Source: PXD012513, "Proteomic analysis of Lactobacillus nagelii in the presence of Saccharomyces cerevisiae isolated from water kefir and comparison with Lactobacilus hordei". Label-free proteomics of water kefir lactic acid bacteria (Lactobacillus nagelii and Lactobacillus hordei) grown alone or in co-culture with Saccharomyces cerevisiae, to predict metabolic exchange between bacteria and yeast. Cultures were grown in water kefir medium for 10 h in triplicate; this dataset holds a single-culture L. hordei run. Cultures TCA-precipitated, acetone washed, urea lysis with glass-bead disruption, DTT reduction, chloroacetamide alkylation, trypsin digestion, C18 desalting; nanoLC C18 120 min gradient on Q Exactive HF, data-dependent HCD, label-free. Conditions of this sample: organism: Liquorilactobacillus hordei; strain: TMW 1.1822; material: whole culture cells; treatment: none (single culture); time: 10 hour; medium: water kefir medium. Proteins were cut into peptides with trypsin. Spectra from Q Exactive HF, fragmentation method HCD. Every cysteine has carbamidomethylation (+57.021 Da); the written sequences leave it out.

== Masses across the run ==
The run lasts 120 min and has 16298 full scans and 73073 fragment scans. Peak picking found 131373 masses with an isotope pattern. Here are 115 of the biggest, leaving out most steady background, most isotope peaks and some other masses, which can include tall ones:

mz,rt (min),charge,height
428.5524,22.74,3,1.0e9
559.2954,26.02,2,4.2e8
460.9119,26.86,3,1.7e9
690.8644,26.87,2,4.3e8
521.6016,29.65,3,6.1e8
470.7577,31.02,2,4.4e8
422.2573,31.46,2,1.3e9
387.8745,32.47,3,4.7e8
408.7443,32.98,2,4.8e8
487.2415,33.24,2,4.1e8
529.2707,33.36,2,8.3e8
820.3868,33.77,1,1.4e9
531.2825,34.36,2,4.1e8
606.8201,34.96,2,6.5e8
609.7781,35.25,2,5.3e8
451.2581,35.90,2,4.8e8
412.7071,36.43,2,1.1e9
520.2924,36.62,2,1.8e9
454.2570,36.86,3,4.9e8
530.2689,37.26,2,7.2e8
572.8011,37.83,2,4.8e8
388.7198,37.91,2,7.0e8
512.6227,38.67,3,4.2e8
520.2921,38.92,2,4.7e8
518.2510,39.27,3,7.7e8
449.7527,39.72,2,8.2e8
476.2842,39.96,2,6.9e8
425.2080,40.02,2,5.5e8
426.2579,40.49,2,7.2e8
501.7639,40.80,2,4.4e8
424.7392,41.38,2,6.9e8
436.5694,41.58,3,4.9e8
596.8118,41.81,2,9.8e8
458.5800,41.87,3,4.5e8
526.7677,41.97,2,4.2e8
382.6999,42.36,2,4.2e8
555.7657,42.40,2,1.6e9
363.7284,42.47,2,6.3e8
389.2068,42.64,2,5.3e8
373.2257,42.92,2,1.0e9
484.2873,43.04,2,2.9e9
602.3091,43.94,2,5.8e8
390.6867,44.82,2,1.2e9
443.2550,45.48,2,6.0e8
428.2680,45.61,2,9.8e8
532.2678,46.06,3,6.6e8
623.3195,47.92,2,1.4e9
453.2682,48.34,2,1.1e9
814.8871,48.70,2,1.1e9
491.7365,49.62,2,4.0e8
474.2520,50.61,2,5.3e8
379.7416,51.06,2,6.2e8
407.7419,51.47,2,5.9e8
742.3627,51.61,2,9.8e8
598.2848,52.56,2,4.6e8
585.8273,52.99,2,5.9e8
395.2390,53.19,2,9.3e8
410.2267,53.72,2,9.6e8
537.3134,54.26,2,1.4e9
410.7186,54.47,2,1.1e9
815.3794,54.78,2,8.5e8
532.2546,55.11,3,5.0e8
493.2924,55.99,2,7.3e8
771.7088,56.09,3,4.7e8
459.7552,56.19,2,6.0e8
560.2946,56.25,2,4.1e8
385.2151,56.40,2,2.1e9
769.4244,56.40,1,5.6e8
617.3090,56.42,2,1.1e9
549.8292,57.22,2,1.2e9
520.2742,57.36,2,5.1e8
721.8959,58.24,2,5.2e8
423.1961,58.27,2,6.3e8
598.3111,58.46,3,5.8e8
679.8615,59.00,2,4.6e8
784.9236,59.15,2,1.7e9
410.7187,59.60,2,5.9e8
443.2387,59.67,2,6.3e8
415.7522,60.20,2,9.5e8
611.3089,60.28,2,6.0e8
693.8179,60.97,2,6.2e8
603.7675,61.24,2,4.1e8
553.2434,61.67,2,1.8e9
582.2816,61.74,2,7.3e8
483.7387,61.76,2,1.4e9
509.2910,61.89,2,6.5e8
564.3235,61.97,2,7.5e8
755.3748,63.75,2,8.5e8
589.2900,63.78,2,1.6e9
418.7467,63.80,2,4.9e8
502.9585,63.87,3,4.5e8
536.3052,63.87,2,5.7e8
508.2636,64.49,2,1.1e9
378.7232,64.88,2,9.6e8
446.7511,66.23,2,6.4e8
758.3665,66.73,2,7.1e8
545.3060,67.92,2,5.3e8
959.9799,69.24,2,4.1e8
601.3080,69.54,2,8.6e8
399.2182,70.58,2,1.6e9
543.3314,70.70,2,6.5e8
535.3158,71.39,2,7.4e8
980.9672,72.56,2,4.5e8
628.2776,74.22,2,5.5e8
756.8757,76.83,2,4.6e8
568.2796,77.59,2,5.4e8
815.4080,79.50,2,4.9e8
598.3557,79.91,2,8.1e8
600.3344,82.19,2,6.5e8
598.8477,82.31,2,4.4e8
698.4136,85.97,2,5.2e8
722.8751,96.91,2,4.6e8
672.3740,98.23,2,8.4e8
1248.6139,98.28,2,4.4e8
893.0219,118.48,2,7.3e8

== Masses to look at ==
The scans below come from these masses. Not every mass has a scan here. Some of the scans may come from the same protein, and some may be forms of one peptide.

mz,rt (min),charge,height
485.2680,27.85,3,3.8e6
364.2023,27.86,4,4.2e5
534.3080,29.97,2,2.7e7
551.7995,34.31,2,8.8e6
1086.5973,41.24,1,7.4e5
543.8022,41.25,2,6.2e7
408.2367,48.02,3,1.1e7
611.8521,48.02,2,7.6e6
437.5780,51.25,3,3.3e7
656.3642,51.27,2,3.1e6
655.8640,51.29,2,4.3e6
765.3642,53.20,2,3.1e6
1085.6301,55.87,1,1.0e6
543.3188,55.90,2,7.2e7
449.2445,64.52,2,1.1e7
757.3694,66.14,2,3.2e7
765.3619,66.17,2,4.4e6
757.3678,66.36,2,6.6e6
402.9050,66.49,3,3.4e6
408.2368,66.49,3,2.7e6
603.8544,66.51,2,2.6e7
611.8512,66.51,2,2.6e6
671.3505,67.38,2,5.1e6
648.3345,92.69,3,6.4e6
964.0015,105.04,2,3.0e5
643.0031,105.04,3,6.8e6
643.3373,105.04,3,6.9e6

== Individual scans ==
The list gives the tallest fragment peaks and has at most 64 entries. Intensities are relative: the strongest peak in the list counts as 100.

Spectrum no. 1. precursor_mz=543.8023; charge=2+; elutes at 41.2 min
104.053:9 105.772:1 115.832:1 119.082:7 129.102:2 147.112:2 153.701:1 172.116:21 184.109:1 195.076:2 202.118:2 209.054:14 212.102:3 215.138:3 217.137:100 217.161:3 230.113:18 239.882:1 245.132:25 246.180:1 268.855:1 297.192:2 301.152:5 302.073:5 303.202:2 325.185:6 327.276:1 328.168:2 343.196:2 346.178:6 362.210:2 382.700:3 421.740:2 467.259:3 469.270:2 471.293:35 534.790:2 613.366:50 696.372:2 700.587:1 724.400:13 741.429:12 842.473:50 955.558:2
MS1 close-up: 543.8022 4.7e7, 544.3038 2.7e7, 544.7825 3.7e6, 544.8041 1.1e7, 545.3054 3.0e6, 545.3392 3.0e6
Assignment: MITQAAPAGVK
Probability correct: 99%
Source protein: PTS system mannose-specific EIIAB component (BSQ49_11165, A0A3Q8CAH5, Liquorilactobacillus hordei)
Peak assignments: 104.05 (immonium M) | 129.10 (y1-18) | 147.11 (y1) | 202.12 (TQ-28 internal) | 212.10 (TQ-18 internal) | 215.14 (IT internal) | 217.14 (a2) | 230.11 (TQ internal) | 245.13 (b2) | 246.18 (y2) | 301.15 (TQA internal) | 303.20 (y3) | 325.19 (PAGV internal) | 328.17 (b3-18) | 343.20 (ITQ internal) | 346.18 (b3) | 421.74 (y9^2) | 471.29 (y5) | 613.37 (y7) | 724.40 (y8-17) | 741.43 (y8) | 842.47 (y9) | 955.56 (y10)

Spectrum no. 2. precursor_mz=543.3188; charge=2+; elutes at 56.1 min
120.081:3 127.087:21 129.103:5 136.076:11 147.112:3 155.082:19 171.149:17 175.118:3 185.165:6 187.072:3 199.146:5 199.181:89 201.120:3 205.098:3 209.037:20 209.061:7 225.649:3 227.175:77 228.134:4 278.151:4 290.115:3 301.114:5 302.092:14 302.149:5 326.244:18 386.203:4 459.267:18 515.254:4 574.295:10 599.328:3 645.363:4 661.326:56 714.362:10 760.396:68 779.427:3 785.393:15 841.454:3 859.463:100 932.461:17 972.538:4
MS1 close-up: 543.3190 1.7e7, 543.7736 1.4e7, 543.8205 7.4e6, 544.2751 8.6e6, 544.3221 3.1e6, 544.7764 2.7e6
Assignment: IIVVSDNVAR
Probability correct: 99%
Source protein: PTS system mannose-specific EIIAB component (BSQ49_11165, A0A3Q8CAH5, Liquorilactobacillus hordei)
Peak assignments: 171.15 (VV-28 internal) | 175.12 (y1) | 199.15 (VV internal) | 199.18 (a2) | 227.18 (b2) | 326.24 (b3) | 459.27 (y4) | 574.30 (y5) | 661.33 (y6) | 760.40 (y7) | 841.45 (y8-18) | 859.46 (y8) | 972.54 (y9)
Further peaks fit a co-eluting peptide: GPFADAHLMK (2+), giving 147.11 (y1) | 155.08 (b2) | 278.15 (y2) | 302.15 (b3) | 714.36 (y6) | 785.39 (y7) | 932.46 (y8)

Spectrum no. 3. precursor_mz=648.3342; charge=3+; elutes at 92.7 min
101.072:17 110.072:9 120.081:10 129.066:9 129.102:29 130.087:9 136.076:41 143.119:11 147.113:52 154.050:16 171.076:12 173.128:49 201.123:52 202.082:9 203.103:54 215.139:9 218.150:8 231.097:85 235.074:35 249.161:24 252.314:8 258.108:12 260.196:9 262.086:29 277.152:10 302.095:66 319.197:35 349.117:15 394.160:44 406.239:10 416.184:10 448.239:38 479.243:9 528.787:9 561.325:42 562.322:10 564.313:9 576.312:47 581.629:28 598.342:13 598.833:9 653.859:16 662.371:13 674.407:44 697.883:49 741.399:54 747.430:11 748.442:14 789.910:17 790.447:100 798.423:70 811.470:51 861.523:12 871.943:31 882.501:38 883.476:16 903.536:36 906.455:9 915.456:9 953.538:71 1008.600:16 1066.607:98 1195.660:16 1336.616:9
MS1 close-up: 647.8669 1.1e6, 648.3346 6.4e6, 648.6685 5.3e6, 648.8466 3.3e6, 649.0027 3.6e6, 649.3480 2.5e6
Assignment: LSM[Oxidation]NSAQEIAAHIIETAK
Probability correct: 99%
Source protein: PTS system mannose-specific EIIAB component (BSQ49_11165, A0A3Q8CAH5, Liquorilactobacillus hordei)
Peak assignments: 101.07 (immonium Q) | 110.07 (immonium H) | 129.10 (y1-18) | 130.09 (y1-17) | 147.11 (y1) | 173.13 (a2) | 201.12 (b2) | 202.08 (NS internal) | 203.10 (ET-28 internal) | 218.15 (y2) | 231.10 (ET internal) | 235.07 (SM[Oxidation] internal) | 258.11 (QE internal) | 262.09 (M[Oxidation]N internal) | 319.20 (y3) | 349.12 (SM[Oxidation]N internal) | 406.24 (y7^2) | 448.24 (y4) | 561.33 (y5) | 581.63 (y16^3) | 598.34 (y11^2) | 653.86 (y12-17^2) | 662.37 (y12^2) | 674.41 (y6) | 697.88 (y13^2) | 741.40 (y14^2) | 789.91 (y15-17^2) | 798.42 (y15^2) | 811.47 (y7) | 871.94 (y16^2) | 882.50 (y8) | 906.46 (y17-18^2) | 915.46 (y17^2) | 953.54 (y9) | 1195.66 (y11)

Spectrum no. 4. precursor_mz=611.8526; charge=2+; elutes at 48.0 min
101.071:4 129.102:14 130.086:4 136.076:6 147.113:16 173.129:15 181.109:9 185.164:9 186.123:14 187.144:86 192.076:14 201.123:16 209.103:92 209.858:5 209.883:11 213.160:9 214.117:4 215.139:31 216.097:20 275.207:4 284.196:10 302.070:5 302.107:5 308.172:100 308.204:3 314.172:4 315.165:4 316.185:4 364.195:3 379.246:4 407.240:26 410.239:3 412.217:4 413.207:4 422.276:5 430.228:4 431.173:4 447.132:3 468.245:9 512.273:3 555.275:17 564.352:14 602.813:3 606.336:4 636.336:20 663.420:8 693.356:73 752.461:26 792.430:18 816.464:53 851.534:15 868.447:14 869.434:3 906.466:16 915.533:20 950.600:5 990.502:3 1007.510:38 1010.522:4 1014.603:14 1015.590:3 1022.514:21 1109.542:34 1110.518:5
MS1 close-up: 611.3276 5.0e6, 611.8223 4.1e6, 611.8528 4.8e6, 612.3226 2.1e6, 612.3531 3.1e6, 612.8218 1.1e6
Assignment: AHVVPIAQM[Oxidation]IK
Probability correct: 98%
Source protein: PTS system mannose-specific EIIAB component (BSQ49_11165, A0A3Q8CAH5, Liquorilactobacillus hordei)
Peak assignments: 101.07 (immonium Q) | 129.10 (y1-18) | 130.09 (y1-17) | 147.11 (y1) | 181.11 (a2) | 209.10 (b2) | 308.17 (b3) | 379.25 (a4) | 407.24 (b4) | 410.24 (PIAQ internal) | 752.46 (y7-64) | 851.53 (y8-64) | 915.53 (y8) | 950.60 (y9-64) | 1014.60 (y9)
Further peaks fit a co-eluting peptide: ISDDEVAAFKK (2+), giving 201.12 (b2) | 275.21 (y2) | 422.28 (y3) | 564.35 (y5) | 663.42 (y6) | 1022.51 (y9) | 1109.54 (y10)

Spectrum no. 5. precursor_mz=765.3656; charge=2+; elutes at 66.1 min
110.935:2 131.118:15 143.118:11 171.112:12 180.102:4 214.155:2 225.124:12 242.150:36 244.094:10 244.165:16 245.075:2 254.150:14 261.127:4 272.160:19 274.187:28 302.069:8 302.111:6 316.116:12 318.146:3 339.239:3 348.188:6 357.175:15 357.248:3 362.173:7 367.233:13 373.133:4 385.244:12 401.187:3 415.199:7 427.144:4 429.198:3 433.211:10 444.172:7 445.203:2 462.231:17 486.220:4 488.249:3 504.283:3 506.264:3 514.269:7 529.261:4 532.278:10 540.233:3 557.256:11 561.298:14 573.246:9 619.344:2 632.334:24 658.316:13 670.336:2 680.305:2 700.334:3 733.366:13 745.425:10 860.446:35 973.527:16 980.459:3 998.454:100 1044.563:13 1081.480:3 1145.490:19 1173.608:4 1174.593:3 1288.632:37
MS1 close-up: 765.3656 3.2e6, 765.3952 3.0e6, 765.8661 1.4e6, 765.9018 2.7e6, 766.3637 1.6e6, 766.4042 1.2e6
Assignment: AVTLM[Oxidation]PNEGPDDVR
Probability correct: 90%
Source protein: PTS system mannose-specific EIIAB component (BSQ49_11165, A0A3Q8CAH5, Liquorilactobacillus hordei)
Peak assignments: 143.12 (a2) | 171.11 (b2) | 244.09 (NE internal) | 244.17 (a3) | 254.15 (b3-18) | 261.13 (LM[Oxidation] internal) | 272.16 (b3) | 274.19 (y2) | 357.25 (a4) | 362.17 (TLM[Oxidation] internal) | 367.23 (b4-18) | 385.24 (b4) | 504.28 (a5) | 514.27 (b5-18) | 532.28 (b5) | 573.25 (y10^2) | 658.32 (y6) | 680.31 (y12^2) | 733.37 (parent-64^2) | 998.45 (y9) | 1145.49 (y10)
Further peaks fit a co-eluting peptide: IQDEAIDIAVNNSK (2+), giving 242.15 (b2) | 348.19 (y3) | 357.18 (b3) | 462.23 (y4) | 486.22 (b4) | 557.26 (b5) | 561.30 (y5) | 632.33 (y6) | 670.34 (b6) | 860.45 (y8) | 973.53 (y9) | 1044.56 (y10) | 1173.61 (y11) | 1288.63 (y12)

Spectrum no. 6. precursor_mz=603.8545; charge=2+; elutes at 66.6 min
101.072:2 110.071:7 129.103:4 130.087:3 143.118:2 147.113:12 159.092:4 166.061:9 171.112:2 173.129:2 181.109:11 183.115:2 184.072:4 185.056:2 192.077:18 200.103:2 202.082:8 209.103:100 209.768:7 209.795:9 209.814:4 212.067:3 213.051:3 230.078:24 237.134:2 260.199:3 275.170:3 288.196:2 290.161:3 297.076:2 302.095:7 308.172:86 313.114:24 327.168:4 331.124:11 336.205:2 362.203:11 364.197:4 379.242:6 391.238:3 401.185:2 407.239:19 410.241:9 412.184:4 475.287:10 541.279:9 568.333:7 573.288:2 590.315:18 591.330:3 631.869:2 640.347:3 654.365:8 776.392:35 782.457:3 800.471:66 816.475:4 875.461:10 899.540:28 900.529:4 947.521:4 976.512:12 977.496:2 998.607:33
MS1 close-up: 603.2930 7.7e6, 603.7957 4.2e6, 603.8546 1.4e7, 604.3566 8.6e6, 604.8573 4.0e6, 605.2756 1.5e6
Relative to scan 4, this peptide measures about 16.00 Da lighter. The peaks in common include that scan's b2, b3, b4 and y1. Shifted by that mass: that scan's y8 to 899.54, y9 to 998.61.
Assignment: AHVVPIAQMIK
Probability correct: 99%
Source protein: PTS system mannose-specific EIIAB component (BSQ49_11165, A0A3Q8CAH5, Liquorilactobacillus hordei)
Peak assignments: 101.07 (immonium Q) | 110.07 (immonium H) | 129.10 (y1-18) | 130.09 (y1-17) | 147.11 (y1) | 181.11 (a2) | 200.10 (AQ internal) | 209.10 (b2) | 237.13 (HV internal) | 260.20 (y2) | 290.16 (b3-18) | 308.17 (b3) | 336.21 (HVV internal) | 379.24 (a4) | 391.24 (y3) | 407.24 (b4) | 410.24 (PIAQ internal) | 541.28 (PIAQM internal) | 568.33 (y10^2) | 654.37 (PIAQMI internal) | 800.47 (y7) | 816.48 (b8) | 899.54 (y8) | 947.52 (b9) | 998.61 (y9)
Further peaks fit a co-eluting peptide: NDTVWDLSQK (2+), giving 230.08 (b2) | 275.17 (y2) | 331.12 (b3) | 362.20 (y3) | 475.29 (y4) | 590.32 (y5) | 776.39 (y6) | 875.46 (y7) | 976.51 (y8)

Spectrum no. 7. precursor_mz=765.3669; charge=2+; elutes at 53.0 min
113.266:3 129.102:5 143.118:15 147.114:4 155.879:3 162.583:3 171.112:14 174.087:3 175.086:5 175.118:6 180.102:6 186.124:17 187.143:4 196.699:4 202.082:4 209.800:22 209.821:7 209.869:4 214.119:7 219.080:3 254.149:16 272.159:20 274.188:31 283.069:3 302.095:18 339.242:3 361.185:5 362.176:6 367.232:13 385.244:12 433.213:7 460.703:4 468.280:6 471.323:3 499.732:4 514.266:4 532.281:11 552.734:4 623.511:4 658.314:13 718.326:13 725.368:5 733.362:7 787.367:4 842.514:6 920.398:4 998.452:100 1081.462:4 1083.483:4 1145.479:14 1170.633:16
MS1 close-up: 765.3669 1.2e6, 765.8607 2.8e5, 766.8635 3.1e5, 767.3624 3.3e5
The same precursor as scan 5, but 13 min earlier. Shared peaks include that scan's b2, b3, b4, b5, y2, y6, y9 and y10.
Assignment: AVTLM[Oxidation]PNEGPDDVR
Probability correct: 99%
Source protein: PTS system mannose-specific EIIAB component (BSQ49_11165, A0A3Q8CAH5, Liquorilactobacillus hordei)
Peak assignments: 143.12 (a2) | 171.11 (b2) | 175.12 (y1) | 254.15 (b3-18) | 272.16 (b3) | 274.19 (y2) | 362.18 (TLM[Oxidation] internal) | 367.23 (b4-18) | 385.24 (b4) | 468.28 (b5-64) | 499.73 (y9^2) | 514.27 (b5-18) | 532.28 (b5) | 658.31 (y6) | 725.37 (b7-18) | 733.36 (parent-64^2) | 998.45 (y9) | 1145.48 (y10)

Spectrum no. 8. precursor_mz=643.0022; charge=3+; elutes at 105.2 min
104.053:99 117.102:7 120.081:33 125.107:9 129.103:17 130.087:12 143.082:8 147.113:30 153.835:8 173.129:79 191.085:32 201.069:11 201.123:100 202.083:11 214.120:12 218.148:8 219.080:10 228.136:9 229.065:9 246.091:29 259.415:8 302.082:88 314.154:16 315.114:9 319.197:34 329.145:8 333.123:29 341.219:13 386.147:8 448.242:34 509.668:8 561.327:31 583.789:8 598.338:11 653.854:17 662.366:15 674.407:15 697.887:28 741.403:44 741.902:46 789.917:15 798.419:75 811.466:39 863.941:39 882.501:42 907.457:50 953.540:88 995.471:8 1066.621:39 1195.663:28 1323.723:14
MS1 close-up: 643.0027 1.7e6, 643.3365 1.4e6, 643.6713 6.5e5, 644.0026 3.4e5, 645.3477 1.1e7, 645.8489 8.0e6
Compared with scan 3, this peptide measures about 16.00 Da lighter. The peaks in common include scan 3's y8, y9, y11, y11^2, y12^2, y13^2, y14^2 and y15^2. Moved by the same mass, divided by the ion's charge: that scan's y16^2 to 863.94, y17^2 to 907.46.
Assignment: LSMNSAQEIAAHIIETAK
Probability correct: 99%
Source protein: PTS system mannose-specific EIIAB component (BSQ49_11165, A0A3Q8CAH5, Liquorilactobacillus hordei)
Peak assignments: 104.05 (immonium M) | 129.10 (y1-18) | 130.09 (y1-17) | 143.08 (AA internal) | 147.11 (y1) | 173.13 (a2) | 191.09 (SM-28 internal) | 201.07 (SM-18 internal) | 201.12 (b2) | 202.08 (NS internal) | 218.15 (y2) | 219.08 (SM internal) | 246.09 (MN internal) | 314.15 (b3-18) | 315.11 (SMN-18 internal) | 319.20 (y3) | 329.15 (AQE internal) | 333.12 (SMN internal) | 448.24 (y4) | 561.33 (y5) | 598.34 (y11^2) | 653.85 (y12-17^2) | 662.37 (y12^2) | 674.41 (y6) | 697.89 (y13^2) | 741.40 (y14^2) | 741.90 (y14^2 M+1) | 789.92 (y15-17^2) | 798.42 (y15^2) | 811.47 (y7) | 863.94 (y16^2) | 882.50 (y8) | 907.46 (y17^2) | 953.54 (y9) | 1066.62 (y10) | 1195.66 (y11) | 1323.72 (y12)

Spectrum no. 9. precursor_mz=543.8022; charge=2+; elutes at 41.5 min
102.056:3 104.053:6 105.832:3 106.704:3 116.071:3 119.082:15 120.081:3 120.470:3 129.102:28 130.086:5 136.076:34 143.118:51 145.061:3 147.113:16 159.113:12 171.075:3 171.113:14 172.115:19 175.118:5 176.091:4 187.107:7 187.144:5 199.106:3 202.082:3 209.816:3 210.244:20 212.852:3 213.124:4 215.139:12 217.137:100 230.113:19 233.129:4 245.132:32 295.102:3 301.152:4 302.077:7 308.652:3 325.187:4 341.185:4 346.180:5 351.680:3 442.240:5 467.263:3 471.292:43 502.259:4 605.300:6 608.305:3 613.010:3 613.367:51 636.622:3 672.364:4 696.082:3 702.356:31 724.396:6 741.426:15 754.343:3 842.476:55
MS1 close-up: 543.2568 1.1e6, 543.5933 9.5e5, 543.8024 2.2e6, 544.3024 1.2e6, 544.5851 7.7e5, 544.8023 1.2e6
The same precursor as scan 1 and at about the same time. The peaks in common include that scan's b2, b3, y1, y5, y7, y8 and y9.
Assignment: MITQAAPAGVK
Probability correct: 99%
Source protein: PTS system mannose-specific EIIAB component (BSQ49_11165, A0A3Q8CAH5, Liquorilactobacillus hordei)
Peak assignments: 104.05 (immonium M) | 129.10 (y1-18) | 130.09 (y1-17) | 147.11 (y1) | 187.14 (IT-28 internal) | 215.14 (IT internal) | 217.14 (a2) | 230.11 (TQ internal) | 245.13 (b2) | 301.15 (TQA internal) | 325.19 (PAGV internal) | 346.18 (b3) | 471.29 (y5) | 613.37 (y7) | 724.40 (y8-17) | 741.43 (y8) | 842.48 (y9)

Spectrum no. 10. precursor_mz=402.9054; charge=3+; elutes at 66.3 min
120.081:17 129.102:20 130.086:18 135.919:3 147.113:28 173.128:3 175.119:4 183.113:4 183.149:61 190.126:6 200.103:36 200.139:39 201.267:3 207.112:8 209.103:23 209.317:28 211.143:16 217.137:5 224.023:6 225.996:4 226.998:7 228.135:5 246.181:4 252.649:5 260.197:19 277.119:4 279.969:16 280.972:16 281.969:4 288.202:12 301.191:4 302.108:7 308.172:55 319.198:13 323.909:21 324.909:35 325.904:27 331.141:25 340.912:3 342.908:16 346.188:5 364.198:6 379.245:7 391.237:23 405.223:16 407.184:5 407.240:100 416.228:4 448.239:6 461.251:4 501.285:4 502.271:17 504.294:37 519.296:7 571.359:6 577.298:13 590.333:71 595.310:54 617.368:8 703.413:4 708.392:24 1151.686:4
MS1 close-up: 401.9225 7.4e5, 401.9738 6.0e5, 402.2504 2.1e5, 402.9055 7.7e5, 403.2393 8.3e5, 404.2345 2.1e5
Same neutral mass as scan 6, in a different charge state and at about the same time. The peaks in common include that scan's b2, b3, b4, y1, y2 and y3.
Assignment: AHVVPIAQMIK
Probability correct: 99%
Source protein: PTS system mannose-specific EIIAB component (BSQ49_11165, A0A3Q8CAH5, Liquorilactobacillus hordei)
Peak assignments: 129.10 (y1-18) | 130.09 (y1-17) | 147.11 (y1) | 209.10 (b2) | 252.65 (b5^2) | 260.20 (y2) | 308.17 (b3) | 331.14 (AQM internal) | 379.25 (a4) | 391.24 (y3) | 407.24 (b4) | 501.29 (y4-18) | 502.27 (y4-17) | 504.29 (b5) | 519.30 (y4) | 590.33 (y5) | 703.41 (y6)

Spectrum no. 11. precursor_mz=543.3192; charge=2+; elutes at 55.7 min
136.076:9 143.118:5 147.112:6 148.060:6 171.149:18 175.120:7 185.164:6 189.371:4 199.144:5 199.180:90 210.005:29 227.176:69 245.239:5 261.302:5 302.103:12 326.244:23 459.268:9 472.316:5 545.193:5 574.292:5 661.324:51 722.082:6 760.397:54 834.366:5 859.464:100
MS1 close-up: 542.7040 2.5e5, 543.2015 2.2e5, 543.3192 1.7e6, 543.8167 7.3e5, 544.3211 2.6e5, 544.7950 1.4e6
The same precursor as scan 2 and at about the same time. Shared peaks include scan 2's b2, b3, y1, y4, y5, y6, y7 and y8.
Assignment: IIVVSDNVAR
Probability correct: 99%
Source protein: PTS system mannose-specific EIIAB component (BSQ49_11165, A0A3Q8CAH5, Liquorilactobacillus hordei)
Peak assignments: 171.15 (VV-28 internal) | 175.12 (y1) | 199.14 (VV internal) | 199.18 (a2) | 227.18 (b2) | 326.24 (b3) | 459.27 (y4) | 574.29 (y5) | 661.32 (y6) | 760.40 (y7) | 859.46 (y8)

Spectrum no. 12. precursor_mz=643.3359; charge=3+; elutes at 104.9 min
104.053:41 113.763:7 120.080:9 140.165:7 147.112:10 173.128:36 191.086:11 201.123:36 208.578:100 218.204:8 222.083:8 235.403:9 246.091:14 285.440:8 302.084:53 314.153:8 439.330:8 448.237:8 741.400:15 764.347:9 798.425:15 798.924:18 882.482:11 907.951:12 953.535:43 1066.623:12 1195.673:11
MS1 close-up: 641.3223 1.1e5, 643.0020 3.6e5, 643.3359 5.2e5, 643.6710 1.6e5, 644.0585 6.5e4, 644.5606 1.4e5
Assignment: LSMNSAQEIAAHIIETAK picked at isotope +1
Probability correct: 85%
Source protein: PTS system mannose-specific EIIAB component (BSQ49_11165, A0A3Q8CAH5, Liquorilactobacillus hordei)
Peak assignments: 104.05 (immonium M) | 147.11 (y1) | 173.13 (a2) | 201.12 (b2) | 246.09 (MN internal) | 314.15 (b3-18) | 448.24 (y4) | 741.40 (y14^2) | 798.43 (y15^2) | 798.92 (y15^2 M+1) | 953.54 (y9) | 1066.62 (y10) | 1195.67 (y11)

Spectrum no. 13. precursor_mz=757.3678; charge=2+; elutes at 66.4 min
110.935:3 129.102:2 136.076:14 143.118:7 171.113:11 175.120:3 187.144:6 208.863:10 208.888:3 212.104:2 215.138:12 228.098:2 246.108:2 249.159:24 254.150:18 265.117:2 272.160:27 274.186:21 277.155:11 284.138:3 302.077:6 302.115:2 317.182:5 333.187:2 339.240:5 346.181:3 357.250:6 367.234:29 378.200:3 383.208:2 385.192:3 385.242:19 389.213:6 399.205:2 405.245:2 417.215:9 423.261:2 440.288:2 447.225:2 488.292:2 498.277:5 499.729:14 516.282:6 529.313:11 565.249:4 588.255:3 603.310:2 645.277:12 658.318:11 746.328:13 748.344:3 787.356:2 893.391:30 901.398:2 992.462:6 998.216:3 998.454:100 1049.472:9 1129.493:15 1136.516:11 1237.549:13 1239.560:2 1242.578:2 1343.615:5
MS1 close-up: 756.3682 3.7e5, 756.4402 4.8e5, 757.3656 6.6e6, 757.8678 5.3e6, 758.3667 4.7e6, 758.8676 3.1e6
Compared with scan 5, this peptide measures about 16.00 Da lighter. The peaks in common include that scan's b2, b3, b4, y2, y6 and y9. Moved by the same mass, divided by the ion's charge: that scan's b5 to 516.28, y10 to 1129.49, y10^2 to 565.25.
Assignment: AVTLMPNEGPDDVR
Probability correct: 99%
Source protein: PTS system mannose-specific EIIAB component (BSQ49_11165, A0A3Q8CAH5, Liquorilactobacillus hordei)
Peak assignments: 143.12 (a2) | 171.11 (b2) | 175.12 (y1) | 187.14 (TL-28 internal) | 212.10 (PN internal) | 215.14 (TL internal) | 254.15 (b3-18) | 272.16 (b3) | 274.19 (y2) | 346.18 (TLM internal) | 357.25 (a4) | 367.23 (b4-18) | 385.24 (b4) | 389.21 (y3) | 488.29 (a5) | 498.28 (b5-18) | 499.73 (y9^2) | 516.28 (b5) | 565.25 (y10^2) | 658.32 (y6) | 787.36 (y7) | 901.40 (y8) | 998.45 (y9) | 1129.49 (y10) | 1242.58 (y11) | 1343.62 (y12)

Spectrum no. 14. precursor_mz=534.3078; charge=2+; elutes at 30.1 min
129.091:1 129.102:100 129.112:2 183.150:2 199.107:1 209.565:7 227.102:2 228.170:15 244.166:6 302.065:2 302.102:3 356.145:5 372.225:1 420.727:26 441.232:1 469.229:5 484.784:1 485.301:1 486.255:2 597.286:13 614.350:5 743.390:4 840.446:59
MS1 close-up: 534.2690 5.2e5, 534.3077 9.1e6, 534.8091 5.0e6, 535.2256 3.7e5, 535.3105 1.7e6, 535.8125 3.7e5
Assignment: VKPEELQPK
Probability correct: 99%
Source protein: PTS system mannose-specific EIIAB component (BSQ49_11165, A0A3Q8CAH5, Liquorilactobacillus hordei)
Peak assignments: 129.10 (y1-18) | 199.11 (PE-28 internal) | 227.10 (PE internal) | 228.17 (b2) | 244.17 (y2) | 356.15 (PEE internal) | 372.23 (y3) | 420.73 (y7^2) | 469.23 (PEEL internal) | 597.29 (PEELQ internal) | 614.35 (y5) | 743.39 (y6) | 840.45 (y7)

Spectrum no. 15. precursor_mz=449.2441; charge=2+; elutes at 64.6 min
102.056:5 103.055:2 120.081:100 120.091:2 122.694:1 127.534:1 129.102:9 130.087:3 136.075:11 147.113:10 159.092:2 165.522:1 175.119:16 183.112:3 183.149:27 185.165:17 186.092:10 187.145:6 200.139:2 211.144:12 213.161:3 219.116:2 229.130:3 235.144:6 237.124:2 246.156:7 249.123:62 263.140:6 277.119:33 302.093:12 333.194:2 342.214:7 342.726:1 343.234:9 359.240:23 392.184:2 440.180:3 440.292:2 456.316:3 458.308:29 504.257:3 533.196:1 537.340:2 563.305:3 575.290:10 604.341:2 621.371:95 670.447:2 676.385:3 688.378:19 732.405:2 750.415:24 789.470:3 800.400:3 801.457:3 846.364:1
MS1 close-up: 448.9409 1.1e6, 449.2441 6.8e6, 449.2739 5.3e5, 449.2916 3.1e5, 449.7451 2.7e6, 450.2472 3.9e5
Assignment: FEYVLAR
Probability correct: 99%
Source protein: PTS system mannose-specific EIIAB component (BSQ49_11165, A0A3Q8CAH5, Liquorilactobacillus hordei)
Peak assignments: 102.06 (immonium E) | 120.08 (immonium F) | 136.08 (immonium Y) | 175.12 (y1) | 185.17 (VL-28 internal) | 213.16 (VL internal) | 229.13 (y2-17) | 235.14 (YV-28 internal) | 246.16 (y2) | 249.12 (a2) | 263.14 (YV internal) | 277.12 (b2) | 342.21 (y3-17) | 359.24 (y3) | 392.18 (EYV internal) | 440.18 (b3) | 458.31 (y4) | 604.34 (y5-17) | 621.37 (y5) | 732.41 (y6-18) | 750.42 (y6)

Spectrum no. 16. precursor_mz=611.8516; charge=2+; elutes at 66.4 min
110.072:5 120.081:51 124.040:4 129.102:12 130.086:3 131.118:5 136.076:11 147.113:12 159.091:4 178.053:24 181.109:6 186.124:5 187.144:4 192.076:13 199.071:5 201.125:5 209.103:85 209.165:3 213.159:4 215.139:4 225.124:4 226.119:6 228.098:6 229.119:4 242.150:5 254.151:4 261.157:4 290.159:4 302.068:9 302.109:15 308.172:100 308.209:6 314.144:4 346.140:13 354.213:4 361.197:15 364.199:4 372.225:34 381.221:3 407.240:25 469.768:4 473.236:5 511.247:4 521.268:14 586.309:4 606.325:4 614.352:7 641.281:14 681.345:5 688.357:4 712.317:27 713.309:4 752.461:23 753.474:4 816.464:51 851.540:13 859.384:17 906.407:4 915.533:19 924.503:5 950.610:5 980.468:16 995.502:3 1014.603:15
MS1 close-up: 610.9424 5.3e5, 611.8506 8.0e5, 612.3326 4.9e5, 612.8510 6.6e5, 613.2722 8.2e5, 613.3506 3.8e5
Same precursor as scan 4, but 18 min later. The peaks in common include scan 4's b2, b3, b4, y1, y8 and y9.
Assignment: AHVVPIAQM[Oxidation]IK
Probability correct: 98%
Source protein: PTS system mannose-specific EIIAB component (BSQ49_11165, A0A3Q8CAH5, Liquorilactobacillus hordei)
Peak assignments: 110.07 (immonium H) | 129.10 (y1-18) | 130.09 (y1-17) | 147.11 (y1) | 181.11 (a2) | 209.10 (b2) | 290.16 (b3-18) | 308.17 (b3) | 407.24 (b4) | 606.33 (y5) | 752.46 (y7-64) | 851.54 (y8-64) | 915.53 (y8) | 1014.60 (y9)

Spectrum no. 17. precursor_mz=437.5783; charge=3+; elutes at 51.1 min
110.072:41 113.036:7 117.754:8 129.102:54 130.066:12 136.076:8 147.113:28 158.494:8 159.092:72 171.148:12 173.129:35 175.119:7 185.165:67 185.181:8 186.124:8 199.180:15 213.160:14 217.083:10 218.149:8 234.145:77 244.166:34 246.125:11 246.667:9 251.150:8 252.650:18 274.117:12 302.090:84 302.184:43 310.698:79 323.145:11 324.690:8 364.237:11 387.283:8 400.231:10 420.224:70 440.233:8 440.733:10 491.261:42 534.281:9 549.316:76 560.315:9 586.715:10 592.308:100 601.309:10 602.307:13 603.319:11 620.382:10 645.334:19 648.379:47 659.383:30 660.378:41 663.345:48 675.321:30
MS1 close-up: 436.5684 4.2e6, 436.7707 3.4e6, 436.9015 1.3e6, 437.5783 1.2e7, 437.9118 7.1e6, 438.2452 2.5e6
Assignment: LLHGQVATAWSK
Probability correct: 99%
Source protein: PTS system mannose-specific EIIAB component (BSQ49_11165, A0A3Q8CAH5, Liquorilactobacillus hordei)
Peak assignments: 110.07 (immonium H) | 129.10 (y1-18) | 147.11 (y1) | 159.09 (immonium W) | 199.18 (a2) | 234.15 (y2) | 246.13 (WS-28 internal) | 251.15 (LH internal) | 274.12 (WS internal) | 323.15 (HGQ internal) | 324.69 (b6^2) | 364.24 (b3) | 420.22 (y3) | 491.26 (y4) | 549.32 (b5) | 592.31 (y5) | 645.33 (y6-18) | 648.38 (b6) | 663.35 (y6)

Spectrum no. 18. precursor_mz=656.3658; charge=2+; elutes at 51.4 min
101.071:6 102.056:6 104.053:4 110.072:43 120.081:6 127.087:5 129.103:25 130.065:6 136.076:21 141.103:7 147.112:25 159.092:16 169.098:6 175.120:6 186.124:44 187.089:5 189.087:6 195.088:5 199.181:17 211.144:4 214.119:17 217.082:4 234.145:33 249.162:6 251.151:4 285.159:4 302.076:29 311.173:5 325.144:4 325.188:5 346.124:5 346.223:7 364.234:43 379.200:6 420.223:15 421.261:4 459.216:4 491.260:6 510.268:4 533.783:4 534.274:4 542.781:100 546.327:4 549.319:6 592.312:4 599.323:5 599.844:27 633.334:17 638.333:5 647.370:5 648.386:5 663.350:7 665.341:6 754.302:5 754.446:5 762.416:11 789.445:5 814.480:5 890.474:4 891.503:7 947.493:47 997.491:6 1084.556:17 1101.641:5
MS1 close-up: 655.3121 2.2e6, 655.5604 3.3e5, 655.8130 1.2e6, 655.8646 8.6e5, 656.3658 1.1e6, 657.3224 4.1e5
Assignment: LLHGQVATAWSK picked at isotope +1
Probability correct: 99%
Source protein: PTS system mannose-specific EIIAB component (BSQ49_11165, A0A3Q8CAH5, Liquorilactobacillus hordei)
Peak assignments: 101.07 (immonium Q) | 110.07 (immonium H) | 129.10 (y1-18) | 147.11 (y1) | 159.09 (immonium W) | 195.09 (HG internal) | 199.18 (a2) | 234.15 (y2) | 251.15 (LH internal) | 346.22 (b3-18) | 364.23 (b3) | 420.22 (y3) | 421.26 (b4) | 491.26 (y4) | 533.78 (y10-18^2) | 534.27 (y10-17^2) | 542.78 (y10^2) | 549.32 (b5) | 592.31 (y5) | 599.32 (y11^2) | 648.39 (b6) | 663.35 (y6) | 762.42 (y7) | 890.47 (y8) | 891.50 (b9) | 947.49 (y9) | 1084.56 (y10)

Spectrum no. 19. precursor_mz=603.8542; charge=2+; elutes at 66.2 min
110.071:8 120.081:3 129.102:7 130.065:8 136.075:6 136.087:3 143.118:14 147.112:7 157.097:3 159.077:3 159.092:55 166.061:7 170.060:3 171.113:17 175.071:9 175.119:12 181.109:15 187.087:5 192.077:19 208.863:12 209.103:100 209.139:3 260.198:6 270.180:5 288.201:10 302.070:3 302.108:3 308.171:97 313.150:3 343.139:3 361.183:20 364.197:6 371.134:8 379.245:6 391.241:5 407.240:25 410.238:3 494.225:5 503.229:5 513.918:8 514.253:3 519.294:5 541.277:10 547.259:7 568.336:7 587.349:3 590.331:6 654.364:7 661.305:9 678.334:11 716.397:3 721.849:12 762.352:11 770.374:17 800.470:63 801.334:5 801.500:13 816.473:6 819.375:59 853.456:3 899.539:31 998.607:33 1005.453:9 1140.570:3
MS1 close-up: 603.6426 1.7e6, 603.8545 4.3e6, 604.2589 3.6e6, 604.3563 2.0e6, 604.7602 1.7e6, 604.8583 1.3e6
Same neutral mass as scan 10, at another charge and at about the same time. The peaks in common include that scan's b2, b3, b4, y1, y2, y3, y4 and y5.
Assignment: AHVVPIAQMIK
Probability correct: 99%
Source protein: PTS system mannose-specific EIIAB component (BSQ49_11165, A0A3Q8CAH5, Liquorilactobacillus hordei)
Peak assignments: 110.07 (immonium H) | 129.10 (y1-18) | 147.11 (y1) | 181.11 (a2) | 209.10 (b2) | 260.20 (y2) | 308.17 (b3) | 379.25 (a4) | 391.24 (y3) | 407.24 (b4) | 410.24 (PIAQ internal) | 519.29 (y4) | 541.28 (PIAQM internal) | 568.34 (y10^2) | 590.33 (y5) | 654.36 (PIAQMI internal) | 800.47 (y7) | 816.47 (b8) | 899.54 (y8) | 998.61 (y9)
Further peaks fit a co-eluting peptide: GIVPSGASTGEHEAVELR (3+), giving 171.11 (b2) | 175.12 (y1) | 270.18 (b3) | 288.20 (y2) | 587.35 (y5) | 716.40 (y6) | 853.46 (y7) | 1140.57 (y10)

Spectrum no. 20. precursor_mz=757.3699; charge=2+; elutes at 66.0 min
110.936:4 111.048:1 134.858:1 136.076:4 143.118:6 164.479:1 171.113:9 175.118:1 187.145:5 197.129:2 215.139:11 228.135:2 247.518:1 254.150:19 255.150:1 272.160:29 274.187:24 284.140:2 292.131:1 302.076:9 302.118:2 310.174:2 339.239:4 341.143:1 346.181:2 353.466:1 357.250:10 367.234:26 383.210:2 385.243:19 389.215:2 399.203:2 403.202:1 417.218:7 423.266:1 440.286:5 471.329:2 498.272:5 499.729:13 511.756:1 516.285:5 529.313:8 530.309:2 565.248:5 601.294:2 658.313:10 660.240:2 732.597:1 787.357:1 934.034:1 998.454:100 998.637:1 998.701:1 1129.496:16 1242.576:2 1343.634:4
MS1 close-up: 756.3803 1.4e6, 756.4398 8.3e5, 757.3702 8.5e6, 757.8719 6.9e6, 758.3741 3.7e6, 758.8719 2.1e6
The same precursor as scan 13 and at about the same time. Shared peaks include that scan's y6, y7, y9, y9^2, y10, y10^2, y11 and y12.
Assignment: AVTLMPNEGPDDVR
Probability correct: 99%
Source protein: PTS system mannose-specific EIIAB component (BSQ49_11165, A0A3Q8CAH5, Liquorilactobacillus hordei)
Peak assignments: 143.12 (a2) | 171.11 (b2) | 175.12 (y1) | 187.15 (TL-28 internal) | 197.13 (TL-18 internal) | 215.14 (TL internal) | 254.15 (b3-18) | 272.16 (b3) | 274.19 (y2) | 341.14 (PNE internal) | 346.18 (TLM internal) | 357.25 (a4) | 367.23 (b4-18) | 385.24 (b4) | 389.22 (y3) | 498.27 (b5-18) | 499.73 (y9^2) | 516.29 (b5) | 565.25 (y10^2) | 601.29 (y5) | 658.31 (y6) | 787.36 (y7) | 998.45 (y9) | 1129.50 (y10) | 1242.58 (y11) | 1343.63 (y12)

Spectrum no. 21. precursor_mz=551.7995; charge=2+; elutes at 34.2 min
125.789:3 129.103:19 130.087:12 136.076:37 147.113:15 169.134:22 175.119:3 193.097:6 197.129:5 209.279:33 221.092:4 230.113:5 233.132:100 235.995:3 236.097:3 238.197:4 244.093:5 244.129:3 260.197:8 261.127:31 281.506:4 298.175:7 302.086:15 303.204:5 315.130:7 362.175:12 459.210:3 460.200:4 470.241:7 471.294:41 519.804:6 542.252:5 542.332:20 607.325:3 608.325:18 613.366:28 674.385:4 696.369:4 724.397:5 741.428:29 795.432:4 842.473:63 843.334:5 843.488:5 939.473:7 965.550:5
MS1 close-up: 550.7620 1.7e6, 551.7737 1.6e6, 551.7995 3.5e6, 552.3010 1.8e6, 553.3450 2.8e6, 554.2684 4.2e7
Compared with scan 1, the neutral mass is about 15.99 Da heavier. Shared peaks include scan 1's y1, y3, y5, y7, y8 and y9. Moved by the same mass: that scan's b2 to 261.13, b3 to 362.18.
Assignment: M[Oxidation]ITQAAPAGVK
Probability correct: 99%
Source protein: PTS system mannose-specific EIIAB component (BSQ49_11165, A0A3Q8CAH5, Liquorilactobacillus hordei)
Peak assignments: 129.10 (y1-18) | 130.09 (y1-17) | 147.11 (y1) | 197.13 (b2-64) | 230.11 (TQ internal) | 233.13 (a2) | 261.13 (b2) | 298.18 (b3-64) | 303.20 (y3) | 362.18 (b3) | 471.29 (y5) | 519.80 (parent-64^2) | 542.33 (y6) | 613.37 (y7) | 724.40 (y8-17) | 741.43 (y8) | 842.47 (y9) | 939.47 (b10-17)

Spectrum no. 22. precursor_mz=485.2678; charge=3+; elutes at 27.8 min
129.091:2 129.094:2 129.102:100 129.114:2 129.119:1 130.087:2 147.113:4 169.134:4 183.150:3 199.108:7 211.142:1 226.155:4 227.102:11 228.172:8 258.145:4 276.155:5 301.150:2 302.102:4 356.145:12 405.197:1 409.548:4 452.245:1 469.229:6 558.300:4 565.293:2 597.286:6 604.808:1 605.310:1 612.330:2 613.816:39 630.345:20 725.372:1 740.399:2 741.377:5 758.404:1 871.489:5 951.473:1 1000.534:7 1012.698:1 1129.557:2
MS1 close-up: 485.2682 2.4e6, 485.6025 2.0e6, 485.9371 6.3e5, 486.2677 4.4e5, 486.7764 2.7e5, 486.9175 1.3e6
Against scan 14, this peptide measures about 386.18 Da heavier. The peaks in common include scan 14's b2. Shifted by that mass, divided by the ion's charge: that scan's y2 to 630.35 (y5 here), y3 to 758.40 (y6 here), y5 to 1000.53 (y8 here), y7^2 to 613.82 (y10^2 here).
Assignment: VKPEELQPKEEK
Probability correct: 99%
Source protein: PTS system mannose-specific EIIAB component (BSQ49_11165, A0A3Q8CAH5, Liquorilactobacillus hordei)
Peak assignments: 129.10 (y1-18) | 130.09 (y1-17) | 147.11 (y1) | 211.14 (b2-17) | 228.17 (b2) | 258.15 (y2-18) | 276.16 (y2) | 356.15 (PEE internal) | 405.20 (y3) | 409.55 (y10^3) | 452.25 (b8-18^2) | 469.23 (PEEL internal) | 565.29 (y9^2) | 597.29 (PEELQ internal) | 604.81 (y10-18^2) | 605.31 (y10-17^2) | 612.33 (y5-18) | 613.82 (y10^2) | 630.35 (y5) | 740.40 (y6-18) | 741.38 (y6-17) | 758.40 (y6) | 871.49 (y7) | 1000.53 (y8)

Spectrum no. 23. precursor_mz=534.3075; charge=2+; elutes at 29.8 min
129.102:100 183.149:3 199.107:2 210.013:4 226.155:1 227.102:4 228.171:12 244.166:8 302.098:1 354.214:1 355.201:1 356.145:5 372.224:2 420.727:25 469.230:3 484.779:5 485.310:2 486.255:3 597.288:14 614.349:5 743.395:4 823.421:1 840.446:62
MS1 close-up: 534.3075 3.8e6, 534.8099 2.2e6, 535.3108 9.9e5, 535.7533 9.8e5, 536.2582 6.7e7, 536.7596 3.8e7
The same precursor as scan 14 and at about the same time. Recurring here: scan 14's b2, y2, y3, y5, y6, y7 and y7^2.
Assignment: VKPEELQPK
Probability correct: 99%
Source protein: PTS system mannose-specific EIIAB component (BSQ49_11165, A0A3Q8CAH5, Liquorilactobacillus hordei)
Peak assignments: 129.10 (y1-18) | 199.11 (PE-28 internal) | 226.16 (y2-18) | 227.10 (PE internal) | 228.17 (b2) | 244.17 (y2) | 354.21 (y3-18) | 355.20 (y3-17) | 356.15 (PEE internal) | 372.22 (y3) | 420.73 (y7^2) | 469.23 (PEEL internal) | 484.78 (y8^2) | 485.31 (y4) | 597.29 (PEELQ internal) | 614.35 (y5) | 743.40 (y6) | 823.42 (y7-17) | 840.45 (y7)

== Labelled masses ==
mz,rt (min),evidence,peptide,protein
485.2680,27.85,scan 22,VKPEELQPKEEK,PTS system mannose-specific EIIAB component (A0A3Q8CAH5)
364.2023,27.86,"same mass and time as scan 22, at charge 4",VKPEELQPKEEK,PTS system mannose-specific EIIAB component (A0A3Q8CAH5)
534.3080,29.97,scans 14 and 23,VKPEELQPK,PTS system mannose-specific EIIAB component (A0A3Q8CAH5)
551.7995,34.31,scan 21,M[Oxidation]ITQAAPAGVK,PTS system mannose-specific EIIAB component (A0A3Q8CAH5)
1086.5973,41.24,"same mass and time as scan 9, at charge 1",MITQAAPAGVK,PTS system mannose-specific EIIAB component (A0A3Q8CAH5)
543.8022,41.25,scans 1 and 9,MITQAAPAGVK,PTS system mannose-specific EIIAB component (A0A3Q8CAH5)
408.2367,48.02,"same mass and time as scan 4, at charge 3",AHVVPIAQM[Oxidation]IK,PTS system mannose-specific EIIAB component (A0A3Q8CAH5)
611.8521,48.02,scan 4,AHVVPIAQM[Oxidation]IK,PTS system mannose-specific EIIAB component (A0A3Q8CAH5)
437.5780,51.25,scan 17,LLHGQVATAWSK,PTS system mannose-specific EIIAB component (A0A3Q8CAH5)
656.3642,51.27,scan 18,LLHGQVATAWSK picked at isotope +1,PTS system mannose-specific EIIAB component (A0A3Q8CAH5)
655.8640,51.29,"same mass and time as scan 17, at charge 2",LLHGQVATAWSK,PTS system mannose-specific EIIAB component (A0A3Q8CAH5)
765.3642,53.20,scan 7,AVTLM[Oxidation]PNEGPDDVR,PTS system mannose-specific EIIAB component (A0A3Q8CAH5)
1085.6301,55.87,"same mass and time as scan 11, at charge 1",IIVVSDNVAR,PTS system mannose-specific EIIAB component (A0A3Q8CAH5)
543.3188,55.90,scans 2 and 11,IIVVSDNVAR,PTS system mannose-specific EIIAB component (A0A3Q8CAH5)
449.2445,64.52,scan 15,FEYVLAR,PTS system mannose-specific EIIAB component (A0A3Q8CAH5)
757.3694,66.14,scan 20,AVTLMPNEGPDDVR,PTS system mannose-specific EIIAB component (A0A3Q8CAH5)
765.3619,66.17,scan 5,AVTLM[Oxidation]PNEGPDDVR,PTS system mannose-specific EIIAB component (A0A3Q8CAH5)
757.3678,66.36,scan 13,AVTLMPNEGPDDVR,PTS system mannose-specific EIIAB component (A0A3Q8CAH5)
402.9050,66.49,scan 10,AHVVPIAQMIK,PTS system mannose-specific EIIAB component (A0A3Q8CAH5)
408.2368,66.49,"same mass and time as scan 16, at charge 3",AHVVPIAQM[Oxidation]IK,PTS system mannose-specific EIIAB component (A0A3Q8CAH5)
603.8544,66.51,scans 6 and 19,AHVVPIAQMIK,PTS system mannose-specific EIIAB component (A0A3Q8CAH5)
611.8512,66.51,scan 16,AHVVPIAQM[Oxidation]IK,PTS system mannose-specific EIIAB component (A0A3Q8CAH5)
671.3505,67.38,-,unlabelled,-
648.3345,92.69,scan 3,LSM[Oxidation]NSAQEIAAHIIETAK,PTS system mannose-specific EIIAB component (A0A3Q8CAH5)
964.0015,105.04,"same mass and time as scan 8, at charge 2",LSMNSAQEIAAHIIETAK,PTS system mannose-specific EIIAB component (A0A3Q8CAH5)
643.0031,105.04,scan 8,LSMNSAQEIAAHIIETAK,PTS system mannose-specific EIIAB component (A0A3Q8CAH5)
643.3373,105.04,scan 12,LSMNSAQEIAAHIIETAK picked at isotope +1,PTS system mannose-specific EIIAB component (A0A3Q8CAH5)

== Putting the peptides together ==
- Scans 1, 2, 3, 4, 5, 6, 7, 8, 9, 10, 11, 12, 13, 14, 15, 16, 17, 18, 19, 20, 21, 22 and 23: 9 peptides of PTS system mannose-specific EIIAB component (BSQ49_11165, A0A3Q8CAH5, Liquorilactobacillus hordei). These scans cover residues 32-45, 106-123, 128-139, 155-161, 166-177, 184-193 and 200-221 of its 323 residues.